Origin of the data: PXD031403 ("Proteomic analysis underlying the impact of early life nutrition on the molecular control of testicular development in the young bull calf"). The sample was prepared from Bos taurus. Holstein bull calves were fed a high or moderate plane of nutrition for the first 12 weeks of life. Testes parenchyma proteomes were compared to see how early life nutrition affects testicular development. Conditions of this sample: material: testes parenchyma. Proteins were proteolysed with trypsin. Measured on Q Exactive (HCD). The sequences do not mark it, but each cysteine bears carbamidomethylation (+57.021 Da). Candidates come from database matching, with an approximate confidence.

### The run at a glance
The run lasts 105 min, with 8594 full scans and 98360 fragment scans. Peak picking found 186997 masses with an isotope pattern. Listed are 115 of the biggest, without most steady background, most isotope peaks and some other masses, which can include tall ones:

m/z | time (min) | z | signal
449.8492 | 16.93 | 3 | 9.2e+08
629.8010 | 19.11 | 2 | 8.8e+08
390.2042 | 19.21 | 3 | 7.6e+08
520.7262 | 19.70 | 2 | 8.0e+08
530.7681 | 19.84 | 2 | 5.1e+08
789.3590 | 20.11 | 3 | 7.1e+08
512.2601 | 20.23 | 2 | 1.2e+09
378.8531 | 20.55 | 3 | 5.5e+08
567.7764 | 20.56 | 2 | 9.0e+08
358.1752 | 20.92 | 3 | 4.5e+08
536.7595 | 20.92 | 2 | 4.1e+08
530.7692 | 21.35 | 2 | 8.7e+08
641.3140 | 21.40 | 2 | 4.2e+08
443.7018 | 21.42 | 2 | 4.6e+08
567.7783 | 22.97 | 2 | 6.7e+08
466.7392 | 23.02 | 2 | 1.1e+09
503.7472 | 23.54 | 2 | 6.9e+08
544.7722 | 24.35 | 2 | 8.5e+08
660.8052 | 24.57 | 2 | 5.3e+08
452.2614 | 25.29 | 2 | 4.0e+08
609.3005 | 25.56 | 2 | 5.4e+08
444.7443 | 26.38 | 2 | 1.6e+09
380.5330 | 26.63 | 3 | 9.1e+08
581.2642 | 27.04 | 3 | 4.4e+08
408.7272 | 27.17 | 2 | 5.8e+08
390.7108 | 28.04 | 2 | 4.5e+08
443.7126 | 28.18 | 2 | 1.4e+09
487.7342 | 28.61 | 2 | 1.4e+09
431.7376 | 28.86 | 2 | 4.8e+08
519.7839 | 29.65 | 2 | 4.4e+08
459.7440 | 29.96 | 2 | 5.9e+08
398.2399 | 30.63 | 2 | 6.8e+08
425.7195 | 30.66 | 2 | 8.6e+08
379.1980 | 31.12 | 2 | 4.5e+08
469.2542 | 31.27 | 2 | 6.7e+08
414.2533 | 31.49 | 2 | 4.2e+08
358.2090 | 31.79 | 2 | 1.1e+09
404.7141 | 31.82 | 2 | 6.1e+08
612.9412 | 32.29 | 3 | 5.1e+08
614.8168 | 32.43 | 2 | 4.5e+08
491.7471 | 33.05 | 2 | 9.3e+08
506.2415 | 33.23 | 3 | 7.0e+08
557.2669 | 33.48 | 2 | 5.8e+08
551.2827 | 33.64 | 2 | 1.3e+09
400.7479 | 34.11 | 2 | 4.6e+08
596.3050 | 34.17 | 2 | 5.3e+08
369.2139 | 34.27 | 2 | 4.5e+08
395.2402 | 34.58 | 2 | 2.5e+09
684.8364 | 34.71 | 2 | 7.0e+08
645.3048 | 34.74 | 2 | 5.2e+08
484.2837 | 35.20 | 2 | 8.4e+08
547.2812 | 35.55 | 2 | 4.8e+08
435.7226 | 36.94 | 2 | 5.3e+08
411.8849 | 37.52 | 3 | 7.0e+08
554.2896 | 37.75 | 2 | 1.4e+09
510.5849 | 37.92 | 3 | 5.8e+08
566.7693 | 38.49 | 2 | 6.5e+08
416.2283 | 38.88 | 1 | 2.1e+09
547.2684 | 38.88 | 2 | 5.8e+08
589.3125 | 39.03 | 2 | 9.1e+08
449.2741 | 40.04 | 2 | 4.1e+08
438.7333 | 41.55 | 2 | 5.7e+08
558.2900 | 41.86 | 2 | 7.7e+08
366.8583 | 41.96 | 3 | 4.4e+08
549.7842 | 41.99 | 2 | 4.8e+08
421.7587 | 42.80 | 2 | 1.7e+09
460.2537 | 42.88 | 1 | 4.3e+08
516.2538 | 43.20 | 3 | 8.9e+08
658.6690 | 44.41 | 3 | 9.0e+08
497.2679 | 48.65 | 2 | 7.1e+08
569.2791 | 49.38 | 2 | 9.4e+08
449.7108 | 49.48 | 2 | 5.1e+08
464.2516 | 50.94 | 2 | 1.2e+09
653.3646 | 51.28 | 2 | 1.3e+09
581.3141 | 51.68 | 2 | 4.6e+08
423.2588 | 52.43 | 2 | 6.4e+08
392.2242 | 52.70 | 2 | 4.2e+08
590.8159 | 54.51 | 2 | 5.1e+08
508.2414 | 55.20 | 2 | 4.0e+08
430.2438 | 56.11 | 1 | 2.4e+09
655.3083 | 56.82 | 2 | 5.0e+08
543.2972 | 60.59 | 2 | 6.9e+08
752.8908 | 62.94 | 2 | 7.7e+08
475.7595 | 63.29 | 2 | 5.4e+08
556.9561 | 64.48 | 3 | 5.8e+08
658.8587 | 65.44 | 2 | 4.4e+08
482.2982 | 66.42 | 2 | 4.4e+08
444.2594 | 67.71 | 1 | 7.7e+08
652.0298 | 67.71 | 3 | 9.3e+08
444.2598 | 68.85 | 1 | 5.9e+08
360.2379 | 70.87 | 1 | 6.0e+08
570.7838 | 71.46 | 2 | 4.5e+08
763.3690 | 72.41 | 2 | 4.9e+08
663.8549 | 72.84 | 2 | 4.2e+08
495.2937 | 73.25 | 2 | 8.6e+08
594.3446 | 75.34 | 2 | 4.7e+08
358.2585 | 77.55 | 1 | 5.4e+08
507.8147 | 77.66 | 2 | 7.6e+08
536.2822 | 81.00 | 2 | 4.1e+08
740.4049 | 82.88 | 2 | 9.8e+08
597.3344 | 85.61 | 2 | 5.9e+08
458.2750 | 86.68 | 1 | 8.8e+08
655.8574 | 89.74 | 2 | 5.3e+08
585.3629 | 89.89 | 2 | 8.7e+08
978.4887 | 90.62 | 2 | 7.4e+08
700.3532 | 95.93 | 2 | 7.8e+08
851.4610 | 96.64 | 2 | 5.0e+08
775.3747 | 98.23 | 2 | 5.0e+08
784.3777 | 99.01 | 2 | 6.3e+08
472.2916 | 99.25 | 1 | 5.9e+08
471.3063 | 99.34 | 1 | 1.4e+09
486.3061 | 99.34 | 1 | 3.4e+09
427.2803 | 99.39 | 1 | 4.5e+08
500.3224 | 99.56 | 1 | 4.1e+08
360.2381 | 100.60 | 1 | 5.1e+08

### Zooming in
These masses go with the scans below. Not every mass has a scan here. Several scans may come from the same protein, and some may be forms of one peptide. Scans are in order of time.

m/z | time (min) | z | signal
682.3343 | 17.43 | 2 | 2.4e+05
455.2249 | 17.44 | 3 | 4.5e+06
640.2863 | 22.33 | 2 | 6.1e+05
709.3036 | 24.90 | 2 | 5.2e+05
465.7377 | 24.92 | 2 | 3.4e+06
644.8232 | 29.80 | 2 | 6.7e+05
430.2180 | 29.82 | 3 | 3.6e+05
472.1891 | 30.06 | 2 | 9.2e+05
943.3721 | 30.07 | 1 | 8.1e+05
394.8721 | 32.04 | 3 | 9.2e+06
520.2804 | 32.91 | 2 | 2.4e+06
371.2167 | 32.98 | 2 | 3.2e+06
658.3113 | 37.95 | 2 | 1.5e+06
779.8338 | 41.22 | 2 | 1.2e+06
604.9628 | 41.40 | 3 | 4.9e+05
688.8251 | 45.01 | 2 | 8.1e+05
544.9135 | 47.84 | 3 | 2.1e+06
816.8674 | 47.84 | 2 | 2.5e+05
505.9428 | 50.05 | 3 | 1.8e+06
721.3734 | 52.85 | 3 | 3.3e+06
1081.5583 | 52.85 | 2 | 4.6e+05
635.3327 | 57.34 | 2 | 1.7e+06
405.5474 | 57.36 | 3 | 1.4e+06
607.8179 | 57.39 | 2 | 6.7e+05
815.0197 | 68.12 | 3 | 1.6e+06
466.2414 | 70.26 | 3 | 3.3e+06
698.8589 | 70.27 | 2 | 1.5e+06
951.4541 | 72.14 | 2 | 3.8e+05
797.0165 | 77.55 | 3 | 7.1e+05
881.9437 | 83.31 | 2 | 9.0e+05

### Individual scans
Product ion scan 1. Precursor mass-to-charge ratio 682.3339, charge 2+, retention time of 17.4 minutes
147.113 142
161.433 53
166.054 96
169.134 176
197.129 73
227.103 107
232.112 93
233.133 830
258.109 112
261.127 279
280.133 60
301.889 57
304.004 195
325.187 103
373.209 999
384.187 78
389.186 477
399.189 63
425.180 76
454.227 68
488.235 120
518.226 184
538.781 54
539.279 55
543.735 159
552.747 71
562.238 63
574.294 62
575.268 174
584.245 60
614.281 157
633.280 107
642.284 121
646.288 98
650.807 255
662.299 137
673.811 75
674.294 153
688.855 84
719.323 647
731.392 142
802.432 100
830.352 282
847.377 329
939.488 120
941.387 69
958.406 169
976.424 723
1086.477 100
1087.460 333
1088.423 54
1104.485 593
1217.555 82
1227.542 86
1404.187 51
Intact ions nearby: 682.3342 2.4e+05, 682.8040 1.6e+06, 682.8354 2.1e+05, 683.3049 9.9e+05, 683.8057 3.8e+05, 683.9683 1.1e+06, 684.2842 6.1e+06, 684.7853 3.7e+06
Fragment ions: 147.113 (y1), 425.180 (b4), 538.781 (y10++), 539.279 (y10++ isotope), 562.238 (b5), 574.294 (y11++), 633.280 (b6), 673.811 (p-NH3++), 731.392 (y7), 802.432 (y8), 939.488 (y9), 1217.555 (b12)
Peptide candidates: {"SEAHHAPEASLSK": 0.90}
Source protein: Complement factor I (CFI, A0A3Q1MIF4)
Further peaks fit a co-eluting peptide: M[+15.9949]LQEQGSSDPEK/2 at m/z 682.80, with 261.127 (b2), 373.209 (y3), 389.186 (b3), 488.235 (y4), 518.226 (b4), 575.268 (y5), 646.288 (b5), 662.299 (y6), 719.323 (y7), 847.377 (y8), 976.424 (y9), 1104.485 (y10)

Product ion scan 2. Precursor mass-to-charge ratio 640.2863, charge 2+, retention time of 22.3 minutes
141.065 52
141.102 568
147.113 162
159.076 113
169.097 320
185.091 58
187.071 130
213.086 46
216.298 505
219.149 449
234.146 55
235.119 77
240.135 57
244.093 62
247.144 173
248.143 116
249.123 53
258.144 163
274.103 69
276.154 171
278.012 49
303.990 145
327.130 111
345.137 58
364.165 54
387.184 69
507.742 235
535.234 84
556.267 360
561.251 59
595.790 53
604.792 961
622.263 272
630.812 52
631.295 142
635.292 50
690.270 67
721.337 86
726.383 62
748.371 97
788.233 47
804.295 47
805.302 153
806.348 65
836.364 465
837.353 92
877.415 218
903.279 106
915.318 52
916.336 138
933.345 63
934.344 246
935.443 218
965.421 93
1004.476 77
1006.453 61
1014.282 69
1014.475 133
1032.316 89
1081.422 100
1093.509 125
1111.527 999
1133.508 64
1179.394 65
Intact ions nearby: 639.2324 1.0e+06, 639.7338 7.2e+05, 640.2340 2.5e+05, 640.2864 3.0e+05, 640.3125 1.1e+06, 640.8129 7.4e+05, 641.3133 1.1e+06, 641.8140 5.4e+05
Fragment ions: 147.113 (y1), 159.076 (a2), 187.071 (b2), 234.146 (y2), 274.103 (b3), 327.130 (b4-H2O), 345.137 (b4), 535.234 (y5), 622.263 (y6), 721.337 (y7), 836.364 (y8), 935.443 (y9), 1006.453 (y10), 1093.509 (y11)
Peptide candidates: {"GQ[+0.9840]SAVDVSGDESK": 0.98}
Source protein: Craniofacial development protein 2 (CFDP2, O02751)

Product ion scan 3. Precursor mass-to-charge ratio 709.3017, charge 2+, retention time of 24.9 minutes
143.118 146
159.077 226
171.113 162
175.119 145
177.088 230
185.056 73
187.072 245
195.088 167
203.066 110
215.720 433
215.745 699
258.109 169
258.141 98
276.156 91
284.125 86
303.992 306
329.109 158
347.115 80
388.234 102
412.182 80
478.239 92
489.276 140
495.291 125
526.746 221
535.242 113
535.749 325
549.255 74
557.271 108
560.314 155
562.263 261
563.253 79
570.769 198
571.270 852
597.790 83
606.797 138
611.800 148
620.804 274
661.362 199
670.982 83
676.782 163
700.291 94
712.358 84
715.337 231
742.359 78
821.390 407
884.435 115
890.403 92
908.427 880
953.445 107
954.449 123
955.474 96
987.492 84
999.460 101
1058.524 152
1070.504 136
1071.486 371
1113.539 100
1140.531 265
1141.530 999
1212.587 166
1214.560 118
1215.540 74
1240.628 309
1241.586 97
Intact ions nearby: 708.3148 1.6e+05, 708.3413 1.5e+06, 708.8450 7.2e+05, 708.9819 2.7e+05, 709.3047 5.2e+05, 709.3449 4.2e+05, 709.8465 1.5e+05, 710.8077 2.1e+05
Fragment ions: 175.119 (y1), 185.056 (b2-H2O), 203.066 (b2), 329.109 (b4-H2O), 347.115 (b4), 388.234 (y3), 489.276 (y4), 560.314 (y5), 661.362 (y6), 700.291 (p-H2O++), 821.390 (y7), 890.403 (y8-H2O), 908.427 (y8), 1071.486 (y9), 1215.540 (y11)
Peptide candidates: {"DSGSYSCTATNVR": 0.99}
Source protein: Myosin light chain kinase, smooth muscle (MYLK, A0AAA9SPU5)

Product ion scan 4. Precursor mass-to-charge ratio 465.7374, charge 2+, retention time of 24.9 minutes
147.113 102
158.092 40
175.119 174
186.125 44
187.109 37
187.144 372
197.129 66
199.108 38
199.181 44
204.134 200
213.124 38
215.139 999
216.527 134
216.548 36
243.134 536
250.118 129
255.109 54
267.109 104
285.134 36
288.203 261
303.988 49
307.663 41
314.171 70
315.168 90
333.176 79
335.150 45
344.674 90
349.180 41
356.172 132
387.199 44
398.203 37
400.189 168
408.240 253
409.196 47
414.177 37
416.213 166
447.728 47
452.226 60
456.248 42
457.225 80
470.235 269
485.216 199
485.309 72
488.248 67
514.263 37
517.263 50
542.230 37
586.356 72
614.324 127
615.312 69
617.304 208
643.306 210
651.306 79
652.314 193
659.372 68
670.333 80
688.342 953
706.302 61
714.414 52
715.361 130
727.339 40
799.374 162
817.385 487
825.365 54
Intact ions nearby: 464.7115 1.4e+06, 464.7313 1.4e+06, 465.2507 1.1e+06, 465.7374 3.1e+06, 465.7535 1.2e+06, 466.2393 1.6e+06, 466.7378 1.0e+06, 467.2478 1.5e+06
Fragment ions: 147.113 (y1), 186.125 (y2-H2O), 187.109 (y2-NH3), 204.134 (y2), 215.139 (a2), 243.134 (b2), 267.109 (internal HE), 285.134 (internal FH), 314.171 (b3), 315.168 (y3-H2O), 333.176 (y3), 344.674 (y6++), 356.172 (internal AFH), 400.189 (y7-H2O++), 409.196 (y7++), 414.177 (internal FHE), 452.226 (y4-H2O), 457.225 (p-NH3++), 470.235 (y4), 485.216 (internal EAFH), 617.304 (y5), 670.333 (y6-H2O), 688.342 (y6), 727.339 (b6), 799.374 (y7-H2O), 817.385 (y7)
Peptide candidates: {"LEAFHEGK": 0.99}
Source protein: Scaffold attachment factor B2 (SAFB2, A0AAA9S1Z4)

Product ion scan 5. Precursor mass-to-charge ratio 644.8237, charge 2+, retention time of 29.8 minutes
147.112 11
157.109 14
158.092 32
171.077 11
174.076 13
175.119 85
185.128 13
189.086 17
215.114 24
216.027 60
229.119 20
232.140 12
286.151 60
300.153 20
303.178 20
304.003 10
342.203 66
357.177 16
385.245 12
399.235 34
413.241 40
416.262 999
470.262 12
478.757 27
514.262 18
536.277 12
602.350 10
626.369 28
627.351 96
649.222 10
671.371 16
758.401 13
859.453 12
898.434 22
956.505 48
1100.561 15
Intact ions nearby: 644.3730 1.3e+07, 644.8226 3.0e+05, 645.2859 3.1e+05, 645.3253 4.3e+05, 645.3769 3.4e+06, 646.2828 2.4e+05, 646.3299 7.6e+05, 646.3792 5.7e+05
Fragment ions: 147.112 (y1), 171.077 (b2-H2O), 189.086 (b2), 478.757 (y9++), 671.371 (y6), 758.401 (y7), 859.453 (y8), 956.505 (y9), 1100.561 (y11)
Peptide candidates: {"STGSPTSPLNAEK": 0.90}
Source protein: Myosin light chain kinase, smooth muscle (MYLK, A0AAA9SPU5)

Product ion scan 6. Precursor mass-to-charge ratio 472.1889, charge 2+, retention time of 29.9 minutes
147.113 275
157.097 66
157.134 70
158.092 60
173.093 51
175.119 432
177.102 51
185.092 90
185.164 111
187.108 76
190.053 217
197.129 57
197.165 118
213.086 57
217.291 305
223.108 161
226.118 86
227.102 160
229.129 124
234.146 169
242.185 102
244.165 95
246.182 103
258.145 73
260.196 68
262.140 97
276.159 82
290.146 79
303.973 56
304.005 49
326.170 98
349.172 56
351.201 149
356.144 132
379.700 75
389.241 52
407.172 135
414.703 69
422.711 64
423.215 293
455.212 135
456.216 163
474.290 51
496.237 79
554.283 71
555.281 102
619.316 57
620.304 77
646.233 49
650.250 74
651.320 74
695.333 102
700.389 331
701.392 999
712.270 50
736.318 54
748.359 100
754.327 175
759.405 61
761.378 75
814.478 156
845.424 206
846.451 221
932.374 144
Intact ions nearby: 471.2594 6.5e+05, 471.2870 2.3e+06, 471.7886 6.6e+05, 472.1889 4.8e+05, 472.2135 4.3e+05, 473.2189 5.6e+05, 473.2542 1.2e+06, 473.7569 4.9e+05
Fragment ions: 147.113 (y1), 190.053 (b1), 234.146 (y2), 349.172 (y3), 496.237 (y4), 646.233 (b5-CH4SO), 736.318 (y6-H2O), 754.327 (y6)
Peptide candidates: {"[+42.0106]-M[+15.9949]EEFDSK": 0.90}
Source protein: Craniofacial development protein 2 (CFDP2, O02751)

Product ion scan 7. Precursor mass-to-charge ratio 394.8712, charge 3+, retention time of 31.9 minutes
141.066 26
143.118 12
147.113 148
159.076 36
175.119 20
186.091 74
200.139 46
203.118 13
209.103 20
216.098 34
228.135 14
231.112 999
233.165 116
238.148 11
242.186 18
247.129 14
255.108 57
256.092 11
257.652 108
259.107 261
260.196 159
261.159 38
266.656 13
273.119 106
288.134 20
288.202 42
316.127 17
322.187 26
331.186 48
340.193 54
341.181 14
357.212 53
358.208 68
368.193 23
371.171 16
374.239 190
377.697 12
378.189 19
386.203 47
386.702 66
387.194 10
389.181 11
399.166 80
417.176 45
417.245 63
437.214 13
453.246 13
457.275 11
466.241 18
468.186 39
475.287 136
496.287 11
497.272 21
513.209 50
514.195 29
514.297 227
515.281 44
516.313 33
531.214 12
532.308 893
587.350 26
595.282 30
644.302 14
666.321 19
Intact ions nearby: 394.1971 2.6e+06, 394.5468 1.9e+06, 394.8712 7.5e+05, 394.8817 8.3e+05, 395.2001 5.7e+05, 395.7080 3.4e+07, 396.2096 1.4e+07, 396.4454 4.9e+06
Fragment ions: 175.119 (y1), 322.187 (y2), 437.214 (y3)
Peptide candidates: {"VHGPQQVDFR": 0.45}
Source protein: Myosin light chain kinase, smooth muscle (MYLK, A0AAA9SPU5), if the peptide is right
Further peaks fit a co-eluting peptide: HAVTGEAVELR/3 at m/z 394.55, with 209.103 (b2), 288.202 (y2), 417.245 (y3), 466.241 (b5), 516.313 (y4), 587.350 (y5), 595.282 (b6), 666.321 (b7)

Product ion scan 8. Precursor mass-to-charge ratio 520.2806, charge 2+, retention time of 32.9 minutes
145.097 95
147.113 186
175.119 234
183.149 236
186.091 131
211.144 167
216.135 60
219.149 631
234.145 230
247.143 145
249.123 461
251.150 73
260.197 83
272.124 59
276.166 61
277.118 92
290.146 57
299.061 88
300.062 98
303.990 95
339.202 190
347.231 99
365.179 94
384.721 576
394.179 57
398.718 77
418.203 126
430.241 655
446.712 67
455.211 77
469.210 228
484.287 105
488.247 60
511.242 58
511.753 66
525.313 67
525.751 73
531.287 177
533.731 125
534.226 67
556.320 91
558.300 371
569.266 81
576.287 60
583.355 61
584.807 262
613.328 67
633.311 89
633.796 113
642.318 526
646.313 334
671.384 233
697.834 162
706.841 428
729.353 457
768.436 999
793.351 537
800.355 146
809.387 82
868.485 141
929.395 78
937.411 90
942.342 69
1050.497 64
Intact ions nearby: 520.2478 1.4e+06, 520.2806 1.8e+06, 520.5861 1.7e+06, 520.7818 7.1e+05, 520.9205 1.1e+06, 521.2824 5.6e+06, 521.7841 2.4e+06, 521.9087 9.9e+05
Fragment ions: 175.119 (y1), 272.124 (b3), 339.202 (internal PLQ), 384.721 (y7++), 430.241 (y4), 558.300 (y5), 671.384 (y6), 768.436 (y7)
Peptide candidates: {"GDVPLQPSAR": 0.99}
Source protein: Myosin light chain kinase, smooth muscle (MYLK, A0AAA9SPU5)

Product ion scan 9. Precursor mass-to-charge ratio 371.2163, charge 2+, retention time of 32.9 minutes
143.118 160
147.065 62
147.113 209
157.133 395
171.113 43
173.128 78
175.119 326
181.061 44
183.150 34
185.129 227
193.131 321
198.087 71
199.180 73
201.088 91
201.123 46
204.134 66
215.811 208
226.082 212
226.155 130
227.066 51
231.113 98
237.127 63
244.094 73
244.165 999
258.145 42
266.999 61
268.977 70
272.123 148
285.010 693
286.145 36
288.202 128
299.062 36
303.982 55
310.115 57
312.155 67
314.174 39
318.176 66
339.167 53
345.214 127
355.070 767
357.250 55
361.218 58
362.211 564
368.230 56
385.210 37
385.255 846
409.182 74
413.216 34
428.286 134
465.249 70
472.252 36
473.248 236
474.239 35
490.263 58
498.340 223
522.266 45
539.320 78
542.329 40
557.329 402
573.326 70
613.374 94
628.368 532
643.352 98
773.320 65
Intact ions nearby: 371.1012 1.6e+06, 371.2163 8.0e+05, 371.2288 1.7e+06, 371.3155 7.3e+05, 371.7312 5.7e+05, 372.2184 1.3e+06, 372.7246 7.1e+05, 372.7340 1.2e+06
Fragment ions: no ion series assigned
Peptide candidates: no confident match
Some peaks fit a peptide that may have been co-isolated: LAEALPK/2 at m/z 371.23, with 147.113 (y1), 185.129 (b2), 244.165 (y2), 357.250 (y3), 385.210 (b4), 428.286 (y4), 557.329 (y5), 628.368 (y6)

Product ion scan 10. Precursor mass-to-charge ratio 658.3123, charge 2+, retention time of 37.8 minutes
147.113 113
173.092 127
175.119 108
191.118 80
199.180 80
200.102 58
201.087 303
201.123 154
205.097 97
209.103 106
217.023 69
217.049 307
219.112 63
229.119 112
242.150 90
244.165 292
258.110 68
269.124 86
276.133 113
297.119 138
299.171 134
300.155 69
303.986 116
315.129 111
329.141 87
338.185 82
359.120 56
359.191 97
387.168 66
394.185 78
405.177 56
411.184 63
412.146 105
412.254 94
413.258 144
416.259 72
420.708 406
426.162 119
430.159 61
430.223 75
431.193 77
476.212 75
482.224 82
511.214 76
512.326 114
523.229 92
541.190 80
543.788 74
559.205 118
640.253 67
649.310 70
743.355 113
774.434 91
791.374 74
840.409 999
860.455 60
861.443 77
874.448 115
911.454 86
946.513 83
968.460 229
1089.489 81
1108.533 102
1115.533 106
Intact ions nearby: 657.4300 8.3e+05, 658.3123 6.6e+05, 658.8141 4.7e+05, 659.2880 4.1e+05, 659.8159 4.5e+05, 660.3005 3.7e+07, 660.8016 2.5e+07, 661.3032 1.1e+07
Fragment ions: 147.113 (y1), 173.092 (a2), 201.087 (b2), 276.133 (internal FGA), 359.191 (y3), 387.168 (b4-H2O), 405.177 (b4), 411.184 (internal PPTD), 420.708 (y8++), 430.223 (y4), 476.212 (b5), 482.224 (internal PPTDA), 649.310 (p-H2O++), 743.355 (y7), 840.409 (y8), 911.454 (y9), 968.460 (y10), 1115.533 (y11)
Peptide candidates: {"AEFGAPPTDAPDK": 0.99}
Source protein: Exosome complex component RRP43 (EXOSC8, Q2KHU3)

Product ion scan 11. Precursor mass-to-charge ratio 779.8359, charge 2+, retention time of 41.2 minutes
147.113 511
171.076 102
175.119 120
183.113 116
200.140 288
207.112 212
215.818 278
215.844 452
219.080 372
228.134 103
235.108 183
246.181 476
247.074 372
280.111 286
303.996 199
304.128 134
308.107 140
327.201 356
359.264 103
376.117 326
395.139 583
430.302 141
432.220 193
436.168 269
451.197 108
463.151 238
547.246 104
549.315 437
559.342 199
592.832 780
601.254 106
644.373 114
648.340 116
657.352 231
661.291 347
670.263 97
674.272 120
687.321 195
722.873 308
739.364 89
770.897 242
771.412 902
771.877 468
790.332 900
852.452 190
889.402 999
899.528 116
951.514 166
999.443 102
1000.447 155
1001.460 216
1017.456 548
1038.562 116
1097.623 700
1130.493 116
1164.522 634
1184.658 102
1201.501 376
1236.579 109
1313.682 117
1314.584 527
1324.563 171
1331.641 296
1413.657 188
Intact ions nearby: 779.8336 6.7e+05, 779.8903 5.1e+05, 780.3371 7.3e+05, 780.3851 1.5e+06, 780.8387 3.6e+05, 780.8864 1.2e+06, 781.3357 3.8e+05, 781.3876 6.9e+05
Fragment ions: 175.119 (y1), 207.112 (a2), 235.108 (b2), 395.139 (b3), 432.220 (y3), 436.168 (internal CFQ), 547.246 (y4), 661.291 (y5), 670.263 (b5), 790.332 (y6), 889.402 (y7), 999.443 (y8-H2O), 1017.456 (y8), 1164.522 (y9), 1324.563 (y10)
Peptide candidates: {"YACFQVENDQER": 0.99}
Source protein: SEC24 homolog C, COPII coat complex component (SEC24C, E1BIU0)

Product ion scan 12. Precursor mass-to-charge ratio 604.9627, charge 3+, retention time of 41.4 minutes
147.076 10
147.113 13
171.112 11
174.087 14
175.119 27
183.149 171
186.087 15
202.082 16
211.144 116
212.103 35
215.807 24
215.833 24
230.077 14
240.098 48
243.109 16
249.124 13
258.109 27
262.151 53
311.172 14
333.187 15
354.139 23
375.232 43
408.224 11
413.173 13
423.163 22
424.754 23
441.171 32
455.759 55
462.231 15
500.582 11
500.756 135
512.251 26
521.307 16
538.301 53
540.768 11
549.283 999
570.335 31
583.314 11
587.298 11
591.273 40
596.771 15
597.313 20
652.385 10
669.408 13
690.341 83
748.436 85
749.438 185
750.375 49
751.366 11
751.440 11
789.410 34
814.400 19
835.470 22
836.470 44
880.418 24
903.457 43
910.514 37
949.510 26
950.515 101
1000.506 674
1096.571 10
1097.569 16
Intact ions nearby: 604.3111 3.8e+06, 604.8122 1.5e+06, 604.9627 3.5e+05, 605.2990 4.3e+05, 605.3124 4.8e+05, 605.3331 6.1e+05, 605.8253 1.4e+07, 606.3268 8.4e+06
Fragment ions: 147.113 (y1), 186.087 (b2), 243.109 (b3), 750.375 (y14++), 814.400 (y16++)
Peptide candidates: {"GQGAPAEDDGEDVRGVLK": 0.60}
Source protein: Myosin light chain kinase, smooth muscle (MYLK, A0AAA9SPU5), if the peptide is right
Further peaks fit a co-eluting peptide: LPPNVVEESAR/2 at m/z 605.83, with 175.119 (y1), 211.144 (b2), 333.187 (y3), 462.231 (y4), 521.307 (b5), 591.273 (y5), 690.341 (y6), 789.410 (y7), 903.457 (y8), 1000.506 (y9)

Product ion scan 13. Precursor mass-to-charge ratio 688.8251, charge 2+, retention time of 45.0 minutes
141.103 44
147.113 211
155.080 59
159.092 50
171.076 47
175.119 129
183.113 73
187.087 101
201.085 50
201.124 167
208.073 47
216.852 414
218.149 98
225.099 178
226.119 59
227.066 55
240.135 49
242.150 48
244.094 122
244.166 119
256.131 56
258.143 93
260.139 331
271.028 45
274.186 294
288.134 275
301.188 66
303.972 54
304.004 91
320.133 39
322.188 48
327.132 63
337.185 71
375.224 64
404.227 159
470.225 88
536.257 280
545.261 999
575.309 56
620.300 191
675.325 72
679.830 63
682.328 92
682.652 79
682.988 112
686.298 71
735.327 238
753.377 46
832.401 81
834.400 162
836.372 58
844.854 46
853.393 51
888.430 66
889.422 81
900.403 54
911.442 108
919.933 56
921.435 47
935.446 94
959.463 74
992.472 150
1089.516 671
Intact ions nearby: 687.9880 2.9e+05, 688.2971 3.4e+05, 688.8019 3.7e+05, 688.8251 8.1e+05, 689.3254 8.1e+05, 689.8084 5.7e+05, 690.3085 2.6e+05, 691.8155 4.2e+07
Fragment ions: 155.080 (internal PG), 159.092 (imm. W), 175.119 (y1), 183.113 (internal TV-H2O), 201.124 (internal TV), 240.135 (internal GTV-H2O), 256.131 (internal PGT), 258.143 (internal GTV), 260.139 (a2), 288.134 (b2), 404.227 (y4), 470.225 (internal PGTVD), 536.257 (y11-H2O++), 545.261 (y11++), 620.300 (y6), 679.830 (p-H2O++), 735.327 (y7), 834.400 (y8), 935.446 (y9), 992.472 (y10), 1089.516 (y11)
Peptide candidates: {"TWPGTVDTDTAGR": 0.99}
Source protein: Scaffold attachment factor B2 (SAFB2, A0AAA9S1Z4)

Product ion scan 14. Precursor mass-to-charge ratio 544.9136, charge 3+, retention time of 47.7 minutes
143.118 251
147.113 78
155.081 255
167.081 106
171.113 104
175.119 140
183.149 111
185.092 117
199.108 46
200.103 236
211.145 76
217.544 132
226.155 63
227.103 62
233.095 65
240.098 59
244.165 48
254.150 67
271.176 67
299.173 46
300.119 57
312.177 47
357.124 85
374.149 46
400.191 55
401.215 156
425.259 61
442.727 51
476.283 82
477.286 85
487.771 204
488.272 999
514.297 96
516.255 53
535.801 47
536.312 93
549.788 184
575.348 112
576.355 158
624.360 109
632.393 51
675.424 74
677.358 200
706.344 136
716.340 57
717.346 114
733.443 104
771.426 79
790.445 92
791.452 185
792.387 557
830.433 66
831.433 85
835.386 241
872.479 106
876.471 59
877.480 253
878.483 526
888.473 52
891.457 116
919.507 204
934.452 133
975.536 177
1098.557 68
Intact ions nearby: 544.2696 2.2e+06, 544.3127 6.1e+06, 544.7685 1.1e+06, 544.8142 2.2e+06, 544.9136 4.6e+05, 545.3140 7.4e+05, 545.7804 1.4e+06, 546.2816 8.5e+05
Fragment ions: 175.119 (y1), 233.095 (a2), 312.177 (y2), 357.124 (b3-H2O), 425.259 (y3), 549.788 (y9++), 624.360 (y5), 771.426 (y6), 872.479 (y7), 1098.557 (y9)
Peptide candidates: {"EMNCPETFAQIHR": 0.90}
Source protein: Protein O-glucosyltransferase 2 (POGLUT2, A0AAA9SME9)
Further peaks fit a co-eluting peptide: GAAVDYLPER/2 at m/z 545.78, with 200.103 (b3), 299.173 (b4), 401.215 (y3), 514.297 (y4), 677.358 (y5), 792.387 (y6), 891.457 (y7)

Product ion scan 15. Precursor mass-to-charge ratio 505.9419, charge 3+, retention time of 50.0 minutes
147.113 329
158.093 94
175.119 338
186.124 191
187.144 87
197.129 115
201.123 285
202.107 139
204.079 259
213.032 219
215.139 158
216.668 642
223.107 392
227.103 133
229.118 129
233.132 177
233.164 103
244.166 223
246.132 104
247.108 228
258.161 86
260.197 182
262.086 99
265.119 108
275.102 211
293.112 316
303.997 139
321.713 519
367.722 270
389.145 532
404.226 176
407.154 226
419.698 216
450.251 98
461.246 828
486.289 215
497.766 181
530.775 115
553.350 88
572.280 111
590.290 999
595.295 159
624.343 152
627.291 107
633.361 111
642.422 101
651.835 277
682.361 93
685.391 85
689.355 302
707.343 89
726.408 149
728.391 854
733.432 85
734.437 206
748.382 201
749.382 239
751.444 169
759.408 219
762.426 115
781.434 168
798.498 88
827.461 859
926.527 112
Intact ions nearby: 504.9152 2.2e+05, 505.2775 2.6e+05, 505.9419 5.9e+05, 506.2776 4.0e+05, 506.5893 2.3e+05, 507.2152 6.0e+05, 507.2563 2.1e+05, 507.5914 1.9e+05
Fragment ions: 158.093 (y1-NH3), 175.119 (y1), 186.124 (b3++), 187.144 (a2), 197.129 (b2-H2O), 215.139 (b2), 404.226 (y4), 461.246 (y5), 572.280 (y6-H2O), 590.290 (y6), 689.355 (y7), 728.391 (b6), 827.461 (b7), 926.527 (b8)
Peptide candidates: {"TIRDLEVVEGSAAR": 0.99}
Source protein: Myosin light chain kinase, smooth muscle (MYLK, A0AAA9SPU5)

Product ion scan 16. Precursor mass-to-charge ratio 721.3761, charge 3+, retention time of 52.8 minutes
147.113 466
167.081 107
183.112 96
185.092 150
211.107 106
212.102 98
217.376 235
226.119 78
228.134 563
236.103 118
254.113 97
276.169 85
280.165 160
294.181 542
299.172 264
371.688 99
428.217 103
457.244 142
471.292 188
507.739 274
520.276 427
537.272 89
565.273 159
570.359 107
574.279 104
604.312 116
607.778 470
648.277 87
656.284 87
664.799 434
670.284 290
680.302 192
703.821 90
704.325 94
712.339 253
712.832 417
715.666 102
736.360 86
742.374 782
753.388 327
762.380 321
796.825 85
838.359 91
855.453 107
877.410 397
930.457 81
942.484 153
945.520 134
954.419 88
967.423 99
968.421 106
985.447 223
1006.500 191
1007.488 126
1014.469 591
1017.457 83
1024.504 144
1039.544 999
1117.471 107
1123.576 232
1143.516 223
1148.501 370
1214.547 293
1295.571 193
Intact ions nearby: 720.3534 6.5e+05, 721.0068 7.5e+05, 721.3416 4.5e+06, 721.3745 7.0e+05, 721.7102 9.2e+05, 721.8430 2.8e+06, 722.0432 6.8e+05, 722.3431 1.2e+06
Fragment ions: 147.113 (y1), 226.119 (b2-H2O), 371.688 (y8++), 520.276 (y11++), 574.279 (y6), 604.312 (y13-H2O++), 736.360 (b7-NH3), 742.374 (y8), 753.388 (b7), 855.453 (y9), 942.484 (y10), 1006.500 (b10-H2O), 1007.488 (b10-NH3), 1024.504 (b10), 1039.544 (y11), 1123.576 (b11)
Peptide candidates: {"DKPQANVPSSVPSLPAGSGPEK": 0.90}
Source protein: Craniofacial development protein 2 (CFDP2, O02751)

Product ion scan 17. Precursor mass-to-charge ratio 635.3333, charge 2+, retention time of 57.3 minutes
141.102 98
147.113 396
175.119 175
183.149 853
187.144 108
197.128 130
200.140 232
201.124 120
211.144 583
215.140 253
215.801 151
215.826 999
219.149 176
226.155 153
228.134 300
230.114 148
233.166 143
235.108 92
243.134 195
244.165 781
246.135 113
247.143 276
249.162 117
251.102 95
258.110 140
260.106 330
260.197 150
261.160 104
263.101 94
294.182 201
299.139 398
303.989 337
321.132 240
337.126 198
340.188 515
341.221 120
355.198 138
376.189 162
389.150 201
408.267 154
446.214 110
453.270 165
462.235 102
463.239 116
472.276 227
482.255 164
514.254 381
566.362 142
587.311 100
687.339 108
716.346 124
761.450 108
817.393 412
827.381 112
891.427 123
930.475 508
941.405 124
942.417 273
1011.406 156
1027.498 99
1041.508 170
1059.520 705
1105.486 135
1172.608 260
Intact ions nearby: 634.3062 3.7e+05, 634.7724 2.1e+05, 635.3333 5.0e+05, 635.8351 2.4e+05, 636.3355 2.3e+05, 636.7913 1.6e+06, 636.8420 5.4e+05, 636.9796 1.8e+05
Fragment ions: 147.113 (y1), 183.149 (a2), 211.144 (b2), 226.155 (y2-H2O), 244.165 (y2), 340.188 (b3), 355.198 (y3-H2O), 453.270 (b4), 472.276 (y4), 716.346 (y6), 817.393 (y7), 930.475 (y8), 1041.508 (y9-H2O), 1059.520 (y9), 1172.608 (y10)
Peptide candidates: {"PLELTEDVEPK": 0.99}
Source protein: Trans-golgi network protein 2 (F6RJ01)

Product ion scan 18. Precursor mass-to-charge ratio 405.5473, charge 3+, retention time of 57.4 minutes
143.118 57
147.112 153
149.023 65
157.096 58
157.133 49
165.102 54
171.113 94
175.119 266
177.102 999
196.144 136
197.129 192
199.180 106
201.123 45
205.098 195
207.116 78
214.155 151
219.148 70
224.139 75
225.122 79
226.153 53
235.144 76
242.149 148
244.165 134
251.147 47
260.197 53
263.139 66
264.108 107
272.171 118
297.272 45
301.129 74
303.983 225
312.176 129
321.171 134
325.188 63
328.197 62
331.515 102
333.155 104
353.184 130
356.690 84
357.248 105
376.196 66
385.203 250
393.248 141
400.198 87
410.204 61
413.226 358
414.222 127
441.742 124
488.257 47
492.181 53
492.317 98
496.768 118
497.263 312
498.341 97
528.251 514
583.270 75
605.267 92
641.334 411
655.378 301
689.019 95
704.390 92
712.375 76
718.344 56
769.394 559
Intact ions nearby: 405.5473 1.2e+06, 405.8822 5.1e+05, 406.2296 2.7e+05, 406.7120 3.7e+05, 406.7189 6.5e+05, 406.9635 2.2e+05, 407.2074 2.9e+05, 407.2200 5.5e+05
Fragment ions: 143.118 (internal LG-CO), 171.113 (internal LG), 175.119 (y1), 177.102 (a2), 205.098 (b2), 207.116 (y3++), 214.155 (internal QL-CO), 242.149 (internal QL), 312.176 (y2), 321.171 (y5++), 333.155 (b3), 356.690 (y6++), 376.196 (y7-H2O++), 385.203 (y7++), 413.226 (y3), 441.742 (y8++), 496.768 (y9-H2O++), 497.263 (y9-NH3++), 528.251 (y4), 641.334 (y5), 712.375 (y6), 769.394 (y7)
Peptide candidates: {"GFQLGALDTHR": 0.99}
Source protein: Complement factor I (CFI, A0A3Q1MIF4)

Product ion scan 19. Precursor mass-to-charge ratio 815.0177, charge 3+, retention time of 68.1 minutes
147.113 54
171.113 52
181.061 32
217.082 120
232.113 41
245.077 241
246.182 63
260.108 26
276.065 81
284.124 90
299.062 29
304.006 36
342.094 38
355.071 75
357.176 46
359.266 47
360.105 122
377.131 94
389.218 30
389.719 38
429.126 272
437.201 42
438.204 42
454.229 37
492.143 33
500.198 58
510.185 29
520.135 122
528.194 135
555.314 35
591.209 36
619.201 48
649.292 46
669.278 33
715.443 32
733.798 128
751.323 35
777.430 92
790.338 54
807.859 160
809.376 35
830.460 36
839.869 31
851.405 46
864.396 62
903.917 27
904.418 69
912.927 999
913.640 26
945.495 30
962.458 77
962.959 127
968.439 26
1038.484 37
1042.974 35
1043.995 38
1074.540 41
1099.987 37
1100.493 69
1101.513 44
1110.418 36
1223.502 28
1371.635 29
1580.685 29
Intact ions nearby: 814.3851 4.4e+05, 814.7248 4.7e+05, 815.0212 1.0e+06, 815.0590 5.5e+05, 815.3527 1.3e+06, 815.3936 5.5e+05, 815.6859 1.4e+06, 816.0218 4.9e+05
Fragment ions: 147.113 (y1), 171.113 (internal LG), 217.082 (a2), 232.113 (internal CV-CO), 245.077 (b2), 246.182 (y2), 260.108 (internal CV), 276.065 (internal DC), 342.094 (b3-H2O), 357.176 (internal INE), 359.266 (y3), 360.105 (b3), 454.229 (internal PLGGE), 492.143 (a4), 520.135 (b4), 591.209 (a5), 619.201 (b5), 715.443 (y6), 807.859 (y14++), 830.460 (y7), 864.396 (y15++), 903.917 (y16-H2O++), 904.418 (y16-NH3++), 912.927 (y16++), 945.495 (y8), 962.458 (y17++), 962.959 (y17++ isotope), 1074.540 (y9), 1099.987 (y19++), 1100.493 (y19++ isotope), 1371.635 (y11)
Peptide candidates: {"DEDCVPLGGECHEDDINELVK": 0.99}
Source protein: Craniofacial development protein 2 (CFDP2, O02751)

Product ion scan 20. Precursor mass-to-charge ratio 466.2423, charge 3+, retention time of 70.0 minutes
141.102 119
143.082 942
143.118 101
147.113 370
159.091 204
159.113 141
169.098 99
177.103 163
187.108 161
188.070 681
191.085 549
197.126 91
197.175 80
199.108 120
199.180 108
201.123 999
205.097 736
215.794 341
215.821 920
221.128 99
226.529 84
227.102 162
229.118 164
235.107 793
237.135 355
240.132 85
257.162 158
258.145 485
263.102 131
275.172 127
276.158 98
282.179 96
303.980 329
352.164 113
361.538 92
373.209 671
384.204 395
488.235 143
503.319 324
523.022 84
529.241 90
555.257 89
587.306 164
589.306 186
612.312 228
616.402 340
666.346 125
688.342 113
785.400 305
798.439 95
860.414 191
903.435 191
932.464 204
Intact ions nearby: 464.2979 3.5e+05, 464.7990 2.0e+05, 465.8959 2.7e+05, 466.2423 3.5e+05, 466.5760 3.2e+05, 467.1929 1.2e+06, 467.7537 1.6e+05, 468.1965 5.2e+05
Fragment ions: 147.113 (y1), 187.108 (y3++), 201.123 (a2), 229.118 (b2), 258.145 (y2-H2O), 276.158 (y2), 373.209 (y3), 384.204 (y7-H2O++), 488.235 (y4), 587.306 (y5), 612.312 (b5), 688.342 (y6), 785.400 (y7), 932.464 (y8)
Peptide candidates: {"DLVHFPTVDPEK": 0.99}
Source protein: Protein O-glucosyltransferase 2 (POGLUT2, A0AAA9SME9)

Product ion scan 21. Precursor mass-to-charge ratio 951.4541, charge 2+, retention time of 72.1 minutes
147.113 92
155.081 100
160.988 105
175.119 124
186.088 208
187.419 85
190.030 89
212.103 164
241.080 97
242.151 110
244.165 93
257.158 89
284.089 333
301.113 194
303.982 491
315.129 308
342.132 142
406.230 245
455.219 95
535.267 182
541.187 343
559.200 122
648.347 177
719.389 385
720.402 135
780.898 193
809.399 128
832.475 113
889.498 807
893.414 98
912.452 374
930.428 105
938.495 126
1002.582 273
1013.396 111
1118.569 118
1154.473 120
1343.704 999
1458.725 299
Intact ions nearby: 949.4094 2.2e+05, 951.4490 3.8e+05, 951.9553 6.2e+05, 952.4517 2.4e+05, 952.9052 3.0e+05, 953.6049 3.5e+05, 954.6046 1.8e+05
Fragment ions: 147.113 (y1), 186.088 (internal GQ), 241.080 (b2-H2O), 242.151 (internal GIA), 301.113 (internal GQD), 315.129 (internal EGQ), 342.132 (internal PDE), 406.230 (y4), 535.267 (y5), 541.187 (b5-H2O), 559.200 (b5), 648.347 (y6), 719.389 (y7), 832.475 (y8), 889.498 (y9), 1002.582 (y10), 1013.396 (b9), 1343.704 (y13), 1458.725 (y14)
Peptide candidates: {"EEGQDPDEIGIALEATSK": 0.99}
Source protein: Scaffold attachment factor B2 (SAFB2, A0AAA9S1Z4)

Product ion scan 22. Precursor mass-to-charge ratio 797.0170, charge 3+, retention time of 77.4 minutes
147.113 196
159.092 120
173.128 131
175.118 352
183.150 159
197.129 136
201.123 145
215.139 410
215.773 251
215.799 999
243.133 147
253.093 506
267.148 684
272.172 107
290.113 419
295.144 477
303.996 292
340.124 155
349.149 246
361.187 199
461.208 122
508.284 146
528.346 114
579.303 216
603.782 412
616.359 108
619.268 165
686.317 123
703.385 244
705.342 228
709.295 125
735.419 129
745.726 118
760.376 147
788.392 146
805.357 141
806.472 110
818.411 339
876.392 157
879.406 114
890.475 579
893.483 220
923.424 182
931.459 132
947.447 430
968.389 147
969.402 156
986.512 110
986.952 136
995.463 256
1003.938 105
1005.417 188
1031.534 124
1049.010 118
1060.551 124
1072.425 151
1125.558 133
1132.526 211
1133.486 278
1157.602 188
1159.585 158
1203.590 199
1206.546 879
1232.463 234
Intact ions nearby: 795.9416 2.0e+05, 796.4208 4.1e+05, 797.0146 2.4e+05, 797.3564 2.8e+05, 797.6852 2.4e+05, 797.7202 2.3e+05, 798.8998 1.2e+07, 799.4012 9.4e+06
Fragment ions: 159.092 (imm. W), 175.118 (y1), 579.303 (y10++), 616.359 (y5), 703.385 (y6), 818.411 (y7), 947.447 (y8), 1060.551 (y9), 1072.425 (b9), 1157.602 (y10), 1232.463 (b10)
Peptide candidates: {"GPVYHENCDCPLEDSAAWLR": 0.90}
Source protein: Protein O-glucosyltransferase 2 (POGLUT2, A0AAA9SME9)

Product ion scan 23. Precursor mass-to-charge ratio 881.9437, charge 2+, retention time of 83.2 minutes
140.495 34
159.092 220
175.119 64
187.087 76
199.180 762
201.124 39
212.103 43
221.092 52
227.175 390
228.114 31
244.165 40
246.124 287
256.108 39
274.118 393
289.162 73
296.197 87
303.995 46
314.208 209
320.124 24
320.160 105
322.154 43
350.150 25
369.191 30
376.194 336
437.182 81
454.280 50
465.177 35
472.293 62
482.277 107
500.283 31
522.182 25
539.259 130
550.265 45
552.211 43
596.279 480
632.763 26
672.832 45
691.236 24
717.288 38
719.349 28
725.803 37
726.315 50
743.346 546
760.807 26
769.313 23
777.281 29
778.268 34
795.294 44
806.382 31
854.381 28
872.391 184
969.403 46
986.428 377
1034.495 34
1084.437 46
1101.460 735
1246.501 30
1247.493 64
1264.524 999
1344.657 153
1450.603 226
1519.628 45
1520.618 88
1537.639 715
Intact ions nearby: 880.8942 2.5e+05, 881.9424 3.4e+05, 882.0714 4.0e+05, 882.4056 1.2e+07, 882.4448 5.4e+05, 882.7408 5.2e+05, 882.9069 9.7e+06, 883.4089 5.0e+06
Fragment ions: 175.119 (y1), 221.092 (b2), 320.160 (b3), 672.832 (y12++), 719.349 (y6), 806.382 (y7), 1034.495 (y9), 1344.657 (y12)
Peptide candidates: {"GYVVPNVDLSPLCSSR": 0.90}
Source protein: Exosome complex component RRP43 (EXOSC8, Q2KHU3)
Further peaks fit a co-eluting peptide: LISWYDNEFGYSNR/2 at m/z 882.41, with 227.175 (b2), 289.162 (y2), 314.208 (b3), 376.194 (y3), 500.283 (b4), 539.259 (y4), 596.279 (y5), 743.346 (y6), 872.391 (y7), 986.428 (y8), 1101.460 (y9), 1264.524 (y10), 1450.603 (y11), 1537.639 (y12)

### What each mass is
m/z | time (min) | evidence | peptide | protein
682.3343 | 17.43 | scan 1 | SEAHHAPEASLSK | CFI
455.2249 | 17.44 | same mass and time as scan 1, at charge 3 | SEAHHAPEASLSK | CFI
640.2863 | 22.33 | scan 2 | GQ[+0.9840]SAVDVSGDESK | CFDP2
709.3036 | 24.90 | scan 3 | DSGSYSCTATNVR | MYLK
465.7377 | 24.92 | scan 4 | LEAFHEGK | SAFB2
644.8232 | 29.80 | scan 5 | STGSPTSPLNAEK | MYLK
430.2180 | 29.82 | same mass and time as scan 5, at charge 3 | STGSPTSPLNAEK | MYLK
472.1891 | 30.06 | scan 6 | [+42.0106]-M[+15.9949]EEFDSK | CFDP2
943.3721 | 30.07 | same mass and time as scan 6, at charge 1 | [+42.0106]-M[+15.9949]EEFDSK | CFDP2
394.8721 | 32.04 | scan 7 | VHGPQQVDFR (only a guess) | MYLK, if the peptide is right
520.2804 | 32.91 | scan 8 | GDVPLQPSAR | MYLK
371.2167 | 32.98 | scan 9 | not assigned | -
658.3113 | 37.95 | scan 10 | AEFGAPPTDAPDK | EXOSC8
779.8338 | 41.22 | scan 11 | YACFQVENDQER | SEC24C
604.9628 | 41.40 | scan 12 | GQGAPAEDDGEDVRGVLK (uncertain) | MYLK, if the peptide is right
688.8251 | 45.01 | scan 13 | TWPGTVDTDTAGR | SAFB2
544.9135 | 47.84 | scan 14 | EMNCPETFAQIHR | POGLUT2
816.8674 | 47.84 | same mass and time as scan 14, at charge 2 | EMNCPETFAQIHR | POGLUT2
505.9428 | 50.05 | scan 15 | TIRDLEVVEGSAAR | MYLK
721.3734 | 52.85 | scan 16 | DKPQANVPSSVPSLPAGSGPEK | CFDP2
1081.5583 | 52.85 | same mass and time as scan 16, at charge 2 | DKPQANVPSSVPSLPAGSGPEK | CFDP2
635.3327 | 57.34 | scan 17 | PLELTEDVEPK | Trans-golgi network protein 2 (F6RJ01)
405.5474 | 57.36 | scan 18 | GFQLGALDTHR | CFI
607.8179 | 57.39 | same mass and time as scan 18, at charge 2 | GFQLGALDTHR | CFI
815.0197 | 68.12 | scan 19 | DEDCVPLGGECHEDDINELVK | CFDP2
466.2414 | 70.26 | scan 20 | DLVHFPTVDPEK | POGLUT2
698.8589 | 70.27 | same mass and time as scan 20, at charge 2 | DLVHFPTVDPEK | POGLUT2
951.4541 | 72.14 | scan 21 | EEGQDPDEIGIALEATSK | SAFB2
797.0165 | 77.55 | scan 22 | GPVYHENCDCPLEDSAAWLR | POGLUT2
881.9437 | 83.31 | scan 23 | GYVVPNVDLSPLCSSR | EXOSC8

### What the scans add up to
- Scans 1 and 18: 2 peptides of Complement factor I (CFI, A0A3Q1MIF4). These scans cover residues 34-46 and 197-207 of its 618 residues.
- Scans 2, 6, 16 and 19: 4 peptides of Craniofacial development protein 2 (CFDP2, O02751). These scans cover residues 1-7, 14-34, 223-235 and 560-581 of its 592 residues.
- Scans 3, 5, 8 and 15: 4 peptides of Myosin light chain kinase, smooth muscle (MYLK, A0AAA9SPU5). These scans cover residues 213-222, 497-509, 2002-2014 and 2043-2056 of its 2145 residues. Scans 7 and 12 may belong here too.
- Scans 4, 13 and 21: 3 peptides of Scaffold attachment factor B2 (SAFB2, A0AAA9S1Z4). These scans cover residues 170-187, 754-761 and 988-1000 of its 1076 residues.
- Scans 10 and 23: 2 peptides of Exosome complex component RRP43 (EXOSC8, Q2KHU3). These scans cover residues 64-92 of its 276 residues.
- Scans 14, 20 and 22: 3 peptides of Protein O-glucosyltransferase 2 (POGLUT2, A0AAA9SME9). These scans cover residues 130-174 of its 550 residues.